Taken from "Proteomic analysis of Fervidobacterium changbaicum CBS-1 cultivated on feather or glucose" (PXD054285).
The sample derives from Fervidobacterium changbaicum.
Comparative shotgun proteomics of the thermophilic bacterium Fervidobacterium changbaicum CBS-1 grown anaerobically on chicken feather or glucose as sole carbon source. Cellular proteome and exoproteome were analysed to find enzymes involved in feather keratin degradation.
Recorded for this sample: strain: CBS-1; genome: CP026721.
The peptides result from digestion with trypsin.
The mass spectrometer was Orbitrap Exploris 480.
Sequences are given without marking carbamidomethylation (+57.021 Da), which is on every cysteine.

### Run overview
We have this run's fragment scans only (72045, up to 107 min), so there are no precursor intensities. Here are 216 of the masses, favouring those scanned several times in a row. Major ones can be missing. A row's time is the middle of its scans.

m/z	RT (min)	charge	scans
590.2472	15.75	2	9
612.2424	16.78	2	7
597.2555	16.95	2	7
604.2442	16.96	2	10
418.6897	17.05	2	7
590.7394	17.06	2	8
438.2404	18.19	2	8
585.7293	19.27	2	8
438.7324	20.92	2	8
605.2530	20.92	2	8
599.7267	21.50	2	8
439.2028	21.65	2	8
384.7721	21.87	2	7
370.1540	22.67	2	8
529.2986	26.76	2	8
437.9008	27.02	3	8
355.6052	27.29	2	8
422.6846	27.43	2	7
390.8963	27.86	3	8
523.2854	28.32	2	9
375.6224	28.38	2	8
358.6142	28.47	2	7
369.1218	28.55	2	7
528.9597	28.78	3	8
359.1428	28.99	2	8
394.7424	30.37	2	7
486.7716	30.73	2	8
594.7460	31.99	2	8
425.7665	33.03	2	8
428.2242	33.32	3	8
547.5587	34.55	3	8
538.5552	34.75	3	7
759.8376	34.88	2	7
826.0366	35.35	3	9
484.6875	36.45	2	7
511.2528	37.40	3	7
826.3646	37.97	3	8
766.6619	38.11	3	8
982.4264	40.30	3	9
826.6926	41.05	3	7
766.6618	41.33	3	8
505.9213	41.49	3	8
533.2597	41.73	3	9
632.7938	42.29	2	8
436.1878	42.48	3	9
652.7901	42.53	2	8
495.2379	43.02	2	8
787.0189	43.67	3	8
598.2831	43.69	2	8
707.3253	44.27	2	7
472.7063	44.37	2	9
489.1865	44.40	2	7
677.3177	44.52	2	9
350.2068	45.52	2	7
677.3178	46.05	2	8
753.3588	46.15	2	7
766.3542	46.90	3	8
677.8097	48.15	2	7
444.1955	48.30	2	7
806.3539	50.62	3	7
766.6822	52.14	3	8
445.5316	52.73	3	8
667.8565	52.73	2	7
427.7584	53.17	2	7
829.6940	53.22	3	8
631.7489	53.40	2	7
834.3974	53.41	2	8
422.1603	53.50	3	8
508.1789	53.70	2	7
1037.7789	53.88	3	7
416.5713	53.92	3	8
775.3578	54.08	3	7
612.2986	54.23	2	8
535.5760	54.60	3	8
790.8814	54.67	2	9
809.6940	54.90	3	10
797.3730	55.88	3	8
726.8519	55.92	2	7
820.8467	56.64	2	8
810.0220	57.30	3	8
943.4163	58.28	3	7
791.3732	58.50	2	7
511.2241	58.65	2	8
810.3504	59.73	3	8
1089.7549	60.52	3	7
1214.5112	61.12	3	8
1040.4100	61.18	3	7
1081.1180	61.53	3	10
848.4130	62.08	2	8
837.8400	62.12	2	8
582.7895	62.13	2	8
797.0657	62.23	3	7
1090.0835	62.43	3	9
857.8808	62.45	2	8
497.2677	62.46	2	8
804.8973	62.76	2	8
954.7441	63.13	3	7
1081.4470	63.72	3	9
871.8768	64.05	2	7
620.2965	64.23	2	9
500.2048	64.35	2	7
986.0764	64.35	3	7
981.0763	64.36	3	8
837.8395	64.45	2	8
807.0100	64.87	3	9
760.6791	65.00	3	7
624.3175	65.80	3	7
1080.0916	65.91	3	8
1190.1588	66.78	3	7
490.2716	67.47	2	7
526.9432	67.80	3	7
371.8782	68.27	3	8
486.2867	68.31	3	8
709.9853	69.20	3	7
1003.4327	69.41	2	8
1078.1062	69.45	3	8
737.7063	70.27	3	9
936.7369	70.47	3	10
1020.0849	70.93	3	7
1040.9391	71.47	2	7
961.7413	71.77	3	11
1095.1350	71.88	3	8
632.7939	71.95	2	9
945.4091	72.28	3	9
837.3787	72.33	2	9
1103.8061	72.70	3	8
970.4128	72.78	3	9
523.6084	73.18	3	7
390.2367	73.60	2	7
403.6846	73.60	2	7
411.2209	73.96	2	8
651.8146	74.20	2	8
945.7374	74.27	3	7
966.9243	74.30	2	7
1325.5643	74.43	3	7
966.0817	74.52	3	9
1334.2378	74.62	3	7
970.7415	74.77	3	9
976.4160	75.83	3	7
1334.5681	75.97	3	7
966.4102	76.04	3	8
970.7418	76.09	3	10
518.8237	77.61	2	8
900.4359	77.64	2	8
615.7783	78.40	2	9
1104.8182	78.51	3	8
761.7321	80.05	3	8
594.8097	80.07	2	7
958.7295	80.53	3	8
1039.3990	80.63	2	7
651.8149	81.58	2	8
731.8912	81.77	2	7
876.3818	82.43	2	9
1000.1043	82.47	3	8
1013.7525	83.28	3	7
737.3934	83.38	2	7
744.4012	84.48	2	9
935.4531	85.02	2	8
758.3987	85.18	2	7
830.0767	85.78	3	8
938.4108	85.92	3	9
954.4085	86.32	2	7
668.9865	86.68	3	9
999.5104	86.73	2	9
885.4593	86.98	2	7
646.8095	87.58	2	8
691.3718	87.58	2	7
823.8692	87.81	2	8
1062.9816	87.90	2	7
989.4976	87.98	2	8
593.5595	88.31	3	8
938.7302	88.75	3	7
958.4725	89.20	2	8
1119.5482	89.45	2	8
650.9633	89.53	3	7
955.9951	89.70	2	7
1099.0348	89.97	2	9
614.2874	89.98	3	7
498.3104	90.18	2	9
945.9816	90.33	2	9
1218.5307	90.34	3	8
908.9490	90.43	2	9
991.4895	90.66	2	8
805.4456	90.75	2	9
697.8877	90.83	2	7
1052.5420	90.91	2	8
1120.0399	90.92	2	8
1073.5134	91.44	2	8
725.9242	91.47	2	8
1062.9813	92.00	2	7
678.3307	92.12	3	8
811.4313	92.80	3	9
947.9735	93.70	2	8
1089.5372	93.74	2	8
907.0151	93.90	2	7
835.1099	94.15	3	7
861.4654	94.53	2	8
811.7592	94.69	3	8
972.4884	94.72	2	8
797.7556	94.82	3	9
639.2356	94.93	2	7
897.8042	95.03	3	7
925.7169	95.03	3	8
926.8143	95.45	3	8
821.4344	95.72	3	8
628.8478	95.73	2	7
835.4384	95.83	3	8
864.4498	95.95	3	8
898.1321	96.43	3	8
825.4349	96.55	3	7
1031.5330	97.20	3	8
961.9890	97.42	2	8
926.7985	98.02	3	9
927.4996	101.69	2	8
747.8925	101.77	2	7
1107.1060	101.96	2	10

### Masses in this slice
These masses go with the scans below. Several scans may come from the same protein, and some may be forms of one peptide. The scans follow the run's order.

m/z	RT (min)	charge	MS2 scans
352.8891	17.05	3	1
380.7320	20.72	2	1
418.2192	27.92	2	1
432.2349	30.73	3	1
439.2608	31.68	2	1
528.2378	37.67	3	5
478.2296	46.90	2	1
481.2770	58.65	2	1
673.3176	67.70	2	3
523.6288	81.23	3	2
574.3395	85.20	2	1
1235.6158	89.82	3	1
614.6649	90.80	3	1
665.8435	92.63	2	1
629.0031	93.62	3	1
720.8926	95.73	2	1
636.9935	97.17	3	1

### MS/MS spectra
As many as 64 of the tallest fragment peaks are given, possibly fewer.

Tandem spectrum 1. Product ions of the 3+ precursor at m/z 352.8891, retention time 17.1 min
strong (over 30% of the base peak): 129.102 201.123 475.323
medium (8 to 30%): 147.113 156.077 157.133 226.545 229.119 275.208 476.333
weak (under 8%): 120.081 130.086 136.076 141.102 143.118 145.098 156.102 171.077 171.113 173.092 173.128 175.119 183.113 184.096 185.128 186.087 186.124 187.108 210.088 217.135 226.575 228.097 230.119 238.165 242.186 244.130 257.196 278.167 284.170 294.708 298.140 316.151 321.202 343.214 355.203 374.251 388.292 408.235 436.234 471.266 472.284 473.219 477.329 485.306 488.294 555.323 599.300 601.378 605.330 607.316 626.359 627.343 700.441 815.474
Leading candidate: LKDVLNAKR [probable]
Protein: GTP cyclohydrolase FolE2 (folE2, A0ABX5QQ92)
What each peak is:
| m/z | ion |
|---|---|
| 175.12 | y1 |
| 242.19 | b2 |
| 374.25 | y3 |
| 471.27 | y4-NH3 |
| 472.28 | y8^2 |
| 488.29 | y4 |
| 601.38 | y5 |
| 700.44 | y6 |
| 815.47 | y7 |

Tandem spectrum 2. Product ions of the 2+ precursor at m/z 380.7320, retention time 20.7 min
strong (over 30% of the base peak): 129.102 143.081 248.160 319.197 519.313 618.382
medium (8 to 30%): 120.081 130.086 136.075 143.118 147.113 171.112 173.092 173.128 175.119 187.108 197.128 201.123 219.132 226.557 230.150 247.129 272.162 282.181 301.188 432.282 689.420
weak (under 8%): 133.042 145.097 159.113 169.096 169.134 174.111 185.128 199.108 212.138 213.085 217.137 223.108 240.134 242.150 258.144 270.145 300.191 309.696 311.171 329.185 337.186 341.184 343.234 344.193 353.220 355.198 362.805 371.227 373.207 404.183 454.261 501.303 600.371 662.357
Leading candidate: AAVSIATK [confident]
Protein: MarR family transcriptional regulator (CBS1_06520, A0ABX5QSC2)
What each peak is:
| m/z | ion |
|---|---|
| 129.10 | y1-H2O |
| 130.09 | y1-NH3 |
| 143.08 | b2 |
| 143.12 | internal AV-CO |
| 145.10 | internal AT-CO |
| 147.11 | y1 |
| 159.11 | internal VS-CO |
| 169.10 | internal VS-H2O |
| 171.11 | internal AV |
| 173.09 | internal AT |
| 173.13 | internal SI-CO |
| 185.13 | internal IA |
| 187.11 | internal VS |
| 201.12 | internal SI |
| 230.15 | y2-H2O |
| 240.13 | internal AVS-H2O |
| 242.15 | b3 |
| 248.16 | y2 |
| 258.14 | internal AVS |
| 272.16 | internal SIA |
| 282.18 | internal VSI-H2O |
| 300.19 | internal VSI |
| 301.19 | y3-H2O |
| 309.70 | y6^2 |
| 311.17 | b4-H2O |
| 319.20 | y3 |
| 329.19 | b4 |
| 371.23 | internal AVSI |
| 373.21 | internal SIAT |
| 432.28 | y4 |
| 501.30 | y5-H2O |
| 519.31 | y5 |
| 600.37 | y6-H2O |
| 618.38 | y6 |
| 689.42 | y7 |

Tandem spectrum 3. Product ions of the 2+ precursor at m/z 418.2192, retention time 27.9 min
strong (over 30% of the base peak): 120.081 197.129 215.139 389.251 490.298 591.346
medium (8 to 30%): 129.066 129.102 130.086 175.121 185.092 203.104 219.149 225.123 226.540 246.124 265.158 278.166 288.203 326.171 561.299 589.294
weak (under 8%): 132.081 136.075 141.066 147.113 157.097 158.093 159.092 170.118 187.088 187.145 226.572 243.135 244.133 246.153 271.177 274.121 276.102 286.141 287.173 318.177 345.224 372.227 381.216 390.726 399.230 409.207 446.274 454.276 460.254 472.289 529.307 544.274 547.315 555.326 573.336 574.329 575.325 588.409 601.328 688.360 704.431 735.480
Leading candidate: FVEDVAR [probable]
Protein: GTP cyclohydrolase FolE2 (folE2, A0ABX5QQ92)
What each peak is:
| m/z | ion |
|---|---|
| 120.08 | immonium F |
| 158.09 | y1-NH3 |
| 175.12 | y1 |
| 219.15 | a2 |
| 246.15 | y2 |
| 286.14 | y5-H2O^2 |
| 345.22 | y3 |
| 409.21 | precursor-H2O^2 |
| 460.25 | y4 |
| 589.29 | y5 |
| 688.36 | y6 |

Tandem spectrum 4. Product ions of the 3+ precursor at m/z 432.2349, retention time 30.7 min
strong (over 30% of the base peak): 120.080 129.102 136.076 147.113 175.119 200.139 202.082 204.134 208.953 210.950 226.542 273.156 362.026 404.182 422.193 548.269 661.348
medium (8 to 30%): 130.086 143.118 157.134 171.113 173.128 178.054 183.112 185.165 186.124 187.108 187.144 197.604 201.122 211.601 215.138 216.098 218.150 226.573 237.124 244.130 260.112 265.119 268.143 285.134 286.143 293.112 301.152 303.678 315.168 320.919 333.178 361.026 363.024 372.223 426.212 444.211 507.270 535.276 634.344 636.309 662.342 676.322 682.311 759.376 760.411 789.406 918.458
Leading candidate: HFHIVLSQEGK [confident]
Protein: MarR family transcriptional regulator (CBS1_06520, A0ABX5QSC2)
What each peak is:
| m/z | ion |
|---|---|
| 120.08 | immonium F |
| 129.10 | y1-H2O |
| 130.09 | y1-NH3 |
| 147.11 | y1 |
| 186.12 | y2-H2O |
| 187.11 | y2-NH3 |
| 204.13 | y2 |
| 211.60 | b3^2 |
| 268.14 | b4^2 |
| 285.13 | b2 |
| 315.17 | y3-H2O |
| 333.18 | y3 |
| 404.18 | b3-H2O |
| 422.19 | b3 |
| 444.21 | y4-NH3 |
| 535.28 | b4 |
| 548.27 | y5 |
| 634.34 | b5 |
| 661.35 | y6 |
| 760.41 | y7 |

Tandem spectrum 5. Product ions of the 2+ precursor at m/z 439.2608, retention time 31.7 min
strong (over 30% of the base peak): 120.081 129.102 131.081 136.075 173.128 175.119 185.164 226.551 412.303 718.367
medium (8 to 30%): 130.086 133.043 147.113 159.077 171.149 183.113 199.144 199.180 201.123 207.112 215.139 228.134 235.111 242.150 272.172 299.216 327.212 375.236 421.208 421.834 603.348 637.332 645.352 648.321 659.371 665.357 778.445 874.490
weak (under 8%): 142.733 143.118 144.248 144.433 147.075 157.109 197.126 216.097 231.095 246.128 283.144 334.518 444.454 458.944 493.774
Leading candidate: unidentified

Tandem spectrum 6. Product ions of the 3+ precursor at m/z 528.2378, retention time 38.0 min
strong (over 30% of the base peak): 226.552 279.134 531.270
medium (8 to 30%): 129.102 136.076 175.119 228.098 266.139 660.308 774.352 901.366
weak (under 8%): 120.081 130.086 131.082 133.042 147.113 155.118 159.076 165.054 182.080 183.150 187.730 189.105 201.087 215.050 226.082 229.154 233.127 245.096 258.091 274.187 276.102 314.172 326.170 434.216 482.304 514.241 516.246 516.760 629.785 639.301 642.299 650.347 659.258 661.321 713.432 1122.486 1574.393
Leading candidate: unidentified

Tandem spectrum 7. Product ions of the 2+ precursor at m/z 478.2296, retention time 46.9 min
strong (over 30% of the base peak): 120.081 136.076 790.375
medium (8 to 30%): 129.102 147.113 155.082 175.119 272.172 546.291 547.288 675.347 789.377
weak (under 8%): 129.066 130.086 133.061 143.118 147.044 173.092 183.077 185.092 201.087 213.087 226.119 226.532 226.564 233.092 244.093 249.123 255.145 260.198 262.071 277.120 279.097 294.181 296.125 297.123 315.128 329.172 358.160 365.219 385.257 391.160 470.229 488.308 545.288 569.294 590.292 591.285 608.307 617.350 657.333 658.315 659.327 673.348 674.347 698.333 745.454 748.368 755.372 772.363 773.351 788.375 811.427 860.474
Leading candidate: EAFENAFK [confident]
Protein: Uncharacterized protein (CBS1_10280, A0AAE6CEE8)
What each peak is:
| m/z | ion |
|---|---|
| 120.08 | immonium F |
| 129.10 | y1-H2O |
| 130.09 | y1-NH3 |
| 147.11 | y1 |
| 173.09 | a2 |
| 183.08 | b2-H2O |
| 201.09 | b2 |
| 294.18 | y2 |
| 315.13 | internal ENA |
| 365.22 | y3 |
| 391.16 | internal FEN |
| 590.29 | y5-H2O |
| 608.31 | y5 |
| 755.37 | y6 |

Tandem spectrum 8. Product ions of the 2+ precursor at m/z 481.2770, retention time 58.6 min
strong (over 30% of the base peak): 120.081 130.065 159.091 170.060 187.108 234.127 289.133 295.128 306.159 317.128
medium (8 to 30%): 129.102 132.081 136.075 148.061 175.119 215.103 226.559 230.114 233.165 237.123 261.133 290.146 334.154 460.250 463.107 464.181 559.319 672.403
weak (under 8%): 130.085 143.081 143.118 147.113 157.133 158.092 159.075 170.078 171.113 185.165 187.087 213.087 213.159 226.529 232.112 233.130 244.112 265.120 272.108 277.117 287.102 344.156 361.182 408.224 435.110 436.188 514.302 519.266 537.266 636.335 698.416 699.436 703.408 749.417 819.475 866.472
Leading candidate: AAFIVVADR [confident]
What each peak is:
| m/z | ion |
|---|---|
| 120.08 | immonium F |
| 143.08 | b2 |
| 158.09 | y1-NH3 |
| 175.12 | y1 |
| 290.15 | b3 |
| 344.16 | y3-NH3 |
| 361.18 | y3 |
| 460.25 | y4 |
| 559.32 | y5 |
| 672.40 | b7 |
| 819.48 | y7 |
Likely co-fragmented peptide: DVLVEFNK, charge 2, m/z 482.26; its peaks: y1 147.11, b2 215.10, y3 408.22, y4 537.27, y5 636.34, y6 749.42

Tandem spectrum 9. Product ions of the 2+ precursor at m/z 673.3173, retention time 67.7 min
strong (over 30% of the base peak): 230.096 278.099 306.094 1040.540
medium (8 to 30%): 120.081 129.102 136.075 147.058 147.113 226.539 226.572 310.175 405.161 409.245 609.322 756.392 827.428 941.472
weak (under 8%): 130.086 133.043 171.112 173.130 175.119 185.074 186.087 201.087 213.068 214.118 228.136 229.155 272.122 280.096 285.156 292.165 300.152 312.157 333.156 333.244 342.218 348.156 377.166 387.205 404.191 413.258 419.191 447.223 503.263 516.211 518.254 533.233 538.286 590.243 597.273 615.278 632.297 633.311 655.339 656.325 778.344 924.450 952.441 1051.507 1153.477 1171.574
Leading candidate: unidentified

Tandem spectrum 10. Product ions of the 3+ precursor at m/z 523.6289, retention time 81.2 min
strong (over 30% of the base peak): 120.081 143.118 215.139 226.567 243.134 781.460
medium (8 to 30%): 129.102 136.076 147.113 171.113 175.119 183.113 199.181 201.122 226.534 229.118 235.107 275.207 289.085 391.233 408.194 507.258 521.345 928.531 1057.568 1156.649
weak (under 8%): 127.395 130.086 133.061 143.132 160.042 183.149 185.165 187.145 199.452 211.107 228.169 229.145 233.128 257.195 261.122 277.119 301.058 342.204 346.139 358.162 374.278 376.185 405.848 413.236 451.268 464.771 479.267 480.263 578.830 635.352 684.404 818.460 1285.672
Leading candidate: AVIEVEFPYFVKK [confident]
Protein: GTP cyclohydrolase FolE2 (folE2, A0ABX5QQ92)
What each peak is:
| m/z | ion |
|---|---|
| 120.08 | immonium F |
| 129.10 | y1-H2O |
| 130.09 | y1-NH3 |
| 136.08 | immonium Y |
| 143.12 | a2 |
| 147.11 | y1 |
| 171.11 | b2 |
| 201.12 | internal EV-CO |
| 211.11 | internal EV-H2O |
| 215.14 | internal IE-CO |
| 228.17 | internal VK |
| 229.12 | internal EV |
| 233.13 | internal PY-CO |
| 243.13 | internal IE |
| 257.20 | y2-H2O |
| 261.12 | internal PY |
| 275.21 | y2 |
| 277.12 | internal EF |
| 342.20 | internal VIE |
| 358.16 | internal EVE |
| 374.28 | y3 |
| 376.19 | internal VEF |
| 391.23 | y6^2 |
| 408.19 | internal FPY |
| 413.24 | b4 |
| 464.77 | y7^2 |
| 507.26 | internal PYFV |
| 521.35 | y4 |
| 578.83 | y9^2 |
| 635.35 | internal PYFVK |
| 684.40 | y5 |
| 781.46 | y6 |
| 928.53 | y7 |
| 1057.57 | y8 |
| 1156.65 | y9 |
| 1285.67 | y10 |

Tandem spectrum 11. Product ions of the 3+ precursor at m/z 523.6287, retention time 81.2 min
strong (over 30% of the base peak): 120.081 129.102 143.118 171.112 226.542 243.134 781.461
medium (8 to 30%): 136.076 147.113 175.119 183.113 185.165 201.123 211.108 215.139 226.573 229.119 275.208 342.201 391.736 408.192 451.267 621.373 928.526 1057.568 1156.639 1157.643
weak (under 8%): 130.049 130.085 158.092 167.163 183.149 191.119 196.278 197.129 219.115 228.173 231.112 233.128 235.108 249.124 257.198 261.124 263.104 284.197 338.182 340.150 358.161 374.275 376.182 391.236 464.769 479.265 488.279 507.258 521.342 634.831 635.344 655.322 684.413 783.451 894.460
Same precursor as scan 10 and at about the same time. Recurring here: scan 10's y4, y5, y6, y6^2, y7, y7^2, y8 and y9.
Leading candidate: AVIEVEFPYFVKK [confident]
Protein: GTP cyclohydrolase FolE2 (folE2, A0ABX5QQ92)
What each peak is:
| m/z | ion |
|---|---|
| 120.08 | immonium F |
| 129.10 | y1-H2O |
| 130.09 | y1-NH3 |
| 136.08 | immonium Y |
| 143.12 | a2 |
| 147.11 | y1 |
| 171.11 | b2 |
| 201.12 | internal EV-CO |
| 211.11 | internal EV-H2O |
| 215.14 | internal IE-CO |
| 229.12 | internal EV |
| 233.13 | internal PY-CO |
| 243.13 | internal IE |
| 257.20 | y2-H2O |
| 261.12 | internal PY |
| 275.21 | y2 |
| 284.20 | b3 |
| 340.15 | internal EVE-H2O |
| 342.20 | internal VIE |
| 358.16 | internal EVE |
| 374.28 | y3 |
| 391.24 | y6^2 |
| 408.19 | internal FPY |
| 464.77 | y7^2 |
| 507.26 | internal PYFV |
| 521.34 | y4 |
| 634.83 | y10-NH3^2 |
| 684.41 | y5 |
| 781.46 | y6 |
| 928.53 | y7 |
| 1057.57 | y8 |
| 1156.64 | y9 |

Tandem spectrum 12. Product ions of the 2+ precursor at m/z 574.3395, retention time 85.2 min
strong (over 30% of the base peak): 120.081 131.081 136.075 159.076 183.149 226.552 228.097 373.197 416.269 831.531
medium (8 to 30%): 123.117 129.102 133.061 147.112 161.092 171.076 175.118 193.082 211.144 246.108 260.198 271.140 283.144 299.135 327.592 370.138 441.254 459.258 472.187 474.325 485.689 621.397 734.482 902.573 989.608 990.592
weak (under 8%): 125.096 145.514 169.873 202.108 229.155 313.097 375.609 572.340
Leading candidate: SASAPIFTLLK [confident]
Protein: GTP cyclohydrolase FolE2 (folE2, A0ABX5QQ92)
What each peak is:
| m/z | ion |
|---|---|
| 120.08 | immonium F |
| 129.10 | y1-H2O |
| 131.08 | a2 |
| 147.11 | y1 |
| 159.08 | b2 |
| 183.15 | internal PI-CO |
| 211.14 | internal PI |
| 228.10 | b3-H2O |
| 246.11 | b3 |
| 260.20 | y2 |
| 299.14 | b4-H2O |
| 416.27 | y7^2 |
| 459.26 | internal PIFT |
| 474.33 | y4 |
| 572.34 | internal PIFTL |
| 621.40 | y5 |
| 734.48 | y6 |
| 831.53 | y7 |
| 902.57 | y8 |
| 989.61 | y9 |

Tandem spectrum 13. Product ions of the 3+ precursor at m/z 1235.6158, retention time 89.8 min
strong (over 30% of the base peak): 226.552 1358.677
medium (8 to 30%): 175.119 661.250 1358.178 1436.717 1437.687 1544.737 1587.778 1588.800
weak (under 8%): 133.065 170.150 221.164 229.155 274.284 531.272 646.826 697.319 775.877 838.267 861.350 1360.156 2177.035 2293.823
Leading candidate: unknown

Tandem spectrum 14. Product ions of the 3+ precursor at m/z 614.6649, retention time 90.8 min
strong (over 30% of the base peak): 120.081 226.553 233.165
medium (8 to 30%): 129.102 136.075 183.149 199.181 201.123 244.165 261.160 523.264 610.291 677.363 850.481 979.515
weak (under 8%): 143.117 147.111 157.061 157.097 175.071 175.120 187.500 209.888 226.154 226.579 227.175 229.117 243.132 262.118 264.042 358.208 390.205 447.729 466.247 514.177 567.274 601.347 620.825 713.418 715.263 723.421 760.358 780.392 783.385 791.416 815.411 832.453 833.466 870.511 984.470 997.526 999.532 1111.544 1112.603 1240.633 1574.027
Leading candidate: FIEVLNEFHLEINPK [confident]
Protein: GTP cyclohydrolase FolE2 (folE2, A0ABX5QQ92)
What each peak is:
| m/z | ion |
|---|---|
| 120.08 | immonium F |
| 129.10 | y1-H2O |
| 147.11 | y1 |
| 201.12 | internal EV-CO |
| 226.15 | y2-H2O |
| 229.12 | internal EV |
| 233.17 | a2 |
| 243.13 | internal IE |
| 244.17 | y2 |
| 261.16 | b2 |
| 358.21 | y3 |
| 390.21 | b3 |
| 620.83 | y10^2 |
| 677.36 | y11^2 |
| 713.42 | y6 |
| 791.42 | y13^2 |
| 850.48 | y7 |
| 1111.54 | b9-H2O |
| 1240.63 | y10 |

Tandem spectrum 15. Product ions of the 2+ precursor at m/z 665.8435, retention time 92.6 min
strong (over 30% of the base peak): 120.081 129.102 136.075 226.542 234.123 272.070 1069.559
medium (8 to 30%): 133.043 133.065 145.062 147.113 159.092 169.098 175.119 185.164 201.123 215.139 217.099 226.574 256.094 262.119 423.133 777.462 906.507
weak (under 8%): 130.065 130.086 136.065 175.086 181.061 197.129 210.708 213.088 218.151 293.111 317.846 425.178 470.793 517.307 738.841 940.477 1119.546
Leading candidate: NFYELFQITR [confident]
Protein: Carbohydrate ABC transporter permease (CBS1_00540, A0ABX5QPJ2)
What each peak is:
| m/z | ion |
|---|---|
| 120.08 | immonium F |
| 136.08 | immonium Y |
| 175.12 | y1 |
| 234.12 | a2 |
| 262.12 | b2 |
| 425.18 | b3 |
| 517.31 | y4 |
| 777.46 | y6 |
| 906.51 | y7 |
| 1069.56 | y8 |

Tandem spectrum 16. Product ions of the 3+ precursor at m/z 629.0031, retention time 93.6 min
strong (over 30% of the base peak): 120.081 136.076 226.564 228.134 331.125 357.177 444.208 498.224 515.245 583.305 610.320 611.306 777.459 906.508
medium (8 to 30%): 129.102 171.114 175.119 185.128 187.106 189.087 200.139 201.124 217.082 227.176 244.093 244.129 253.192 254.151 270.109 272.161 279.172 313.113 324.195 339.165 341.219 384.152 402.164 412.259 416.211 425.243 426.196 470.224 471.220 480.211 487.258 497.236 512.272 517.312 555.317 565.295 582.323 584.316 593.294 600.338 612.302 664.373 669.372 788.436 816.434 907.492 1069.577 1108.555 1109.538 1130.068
Against scan 15, the neutral mass is about 554.32 Da heavier. The peaks in common include that scan's y1, y4, y6, y7 and y8. Moved by the same mass: that scan's b2 to 816.43 (b7 here).
Leading candidate: RPTLSNFYELFQITR [confident]
Protein: Carbohydrate ABC transporter permease (CBS1_00540, A0ABX5QPJ2)
What each peak is:
| m/z | ion |
|---|---|
| 120.08 | immonium F |
| 136.08 | immonium Y |
| 175.12 | y1 |
| 517.31 | y4 |
| 555.32 | b5 |
| 611.31 | b10^2 |
| 664.37 | y5 |
| 669.37 | b6 |
| 777.46 | y6 |
| 816.43 | b7 |
| 906.51 | y7 |
| 1069.58 | y8 |
| 1108.56 | b9 |

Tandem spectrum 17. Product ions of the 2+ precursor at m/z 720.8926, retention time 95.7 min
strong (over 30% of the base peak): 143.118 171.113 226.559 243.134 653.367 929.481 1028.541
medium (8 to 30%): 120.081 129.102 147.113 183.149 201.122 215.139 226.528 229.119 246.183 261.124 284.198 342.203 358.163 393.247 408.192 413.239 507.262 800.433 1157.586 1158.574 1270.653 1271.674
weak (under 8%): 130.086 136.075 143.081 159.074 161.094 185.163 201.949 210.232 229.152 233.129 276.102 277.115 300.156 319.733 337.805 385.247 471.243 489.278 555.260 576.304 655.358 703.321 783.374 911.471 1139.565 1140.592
Compared with scan 11, the neutral mass is about 128.09 Da lighter. Shared peaks include that scan's b2, b3 and y1. Shifted by that mass: that scan's y3 to 246.18 (y2 here), y4 to 393.25 (y3 here), y6 to 653.37 (y5 here), y7 to 800.43 (y6 here), y8 to 929.48 (y7 here).
Leading candidate: AVIEVEFPYFVK [confident]
Protein: GTP cyclohydrolase FolE2 (folE2, A0ABX5QQ92)
What each peak is:
| m/z | ion |
|---|---|
| 120.08 | immonium F |
| 129.10 | y1-H2O |
| 130.09 | y1-NH3 |
| 136.08 | immonium Y |
| 143.12 | a2 |
| 147.11 | y1 |
| 171.11 | b2 |
| 201.12 | internal EV-CO |
| 215.14 | internal IE-CO |
| 229.12 | internal EV |
| 229.15 | y2-NH3 |
| 233.13 | internal PY-CO |
| 243.13 | internal IE |
| 246.18 | y2 |
| 261.12 | internal PY |
| 284.20 | b3 |
| 342.20 | internal VIE |
| 358.16 | internal EVE |
| 385.25 | a4 |
| 393.25 | y3 |
| 408.19 | internal FPY |
| 413.24 | b4 |
| 471.24 | internal IEVE |
| 507.26 | internal PYFV |
| 555.26 | internal FPYF |
| 653.37 | y5 |
| 800.43 | y6 |
| 911.47 | y7-H2O |
| 929.48 | y7 |
| 1028.54 | y8 |
| 1139.57 | y9-H2O |
| 1157.59 | y9 |
| 1270.65 | y10 |

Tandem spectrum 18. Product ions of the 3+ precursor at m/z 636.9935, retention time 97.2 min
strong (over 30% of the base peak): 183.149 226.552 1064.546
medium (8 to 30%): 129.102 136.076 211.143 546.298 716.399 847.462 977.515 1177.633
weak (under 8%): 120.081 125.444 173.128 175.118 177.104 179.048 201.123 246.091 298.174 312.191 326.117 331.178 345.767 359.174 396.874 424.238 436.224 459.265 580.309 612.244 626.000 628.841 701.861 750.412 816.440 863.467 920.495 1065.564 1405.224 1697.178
Leading candidate: unassigned

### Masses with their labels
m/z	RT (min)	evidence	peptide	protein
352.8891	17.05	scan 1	LKDVLNAKR	folE2
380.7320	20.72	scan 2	AAVSIATK	MarR family transcriptional regulator (A0ABX5QSC2)
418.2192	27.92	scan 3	FVEDVAR	folE2
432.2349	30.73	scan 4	HFHIVLSQEGK	MarR family transcriptional regulator (A0ABX5QSC2)
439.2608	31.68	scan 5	unknown	-
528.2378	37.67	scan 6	unknown	-
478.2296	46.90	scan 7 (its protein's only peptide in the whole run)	EAFENAFK	Uncharacterized protein (A0AAE6CEE8) (rests on one peptide)
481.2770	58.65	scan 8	AAFIVVADR	-
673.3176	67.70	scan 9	unknown	-
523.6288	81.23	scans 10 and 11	AVIEVEFPYFVKK	folE2
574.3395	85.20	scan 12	SASAPIFTLLK	folE2
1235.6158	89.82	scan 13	unknown	-
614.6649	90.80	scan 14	FIEVLNEFHLEINPK	folE2
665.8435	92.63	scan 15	NFYELFQITR	Carbohydrate ABC transporter permease (A0ABX5QPJ2)
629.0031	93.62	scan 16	RPTLSNFYELFQITR	Carbohydrate ABC transporter permease (A0ABX5QPJ2)
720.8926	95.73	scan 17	AVIEVEFPYFVK	folE2
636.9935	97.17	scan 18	unknown	-

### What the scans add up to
- Scans 1, 3, 10, 11, 12, 14 and 17: 6 peptides of GTP cyclohydrolase FolE2 (folE2, A0ABX5QQ92). These scans cover residues 63-77, 86-107, 187-197 and 214-220 of its 263 residues.
- Scans 2 and 4: 2 peptides of MarR family transcriptional regulator (CBS1_06520, A0ABX5QSC2). These scans cover residues 83-90 and 109-119 of its 173 residues.
- Scans 15 and 16: 2 peptides of Carbohydrate ABC transporter permease (CBS1_00540, A0ABX5QPJ2). These scans cover residues 60-74 of its 290 residues.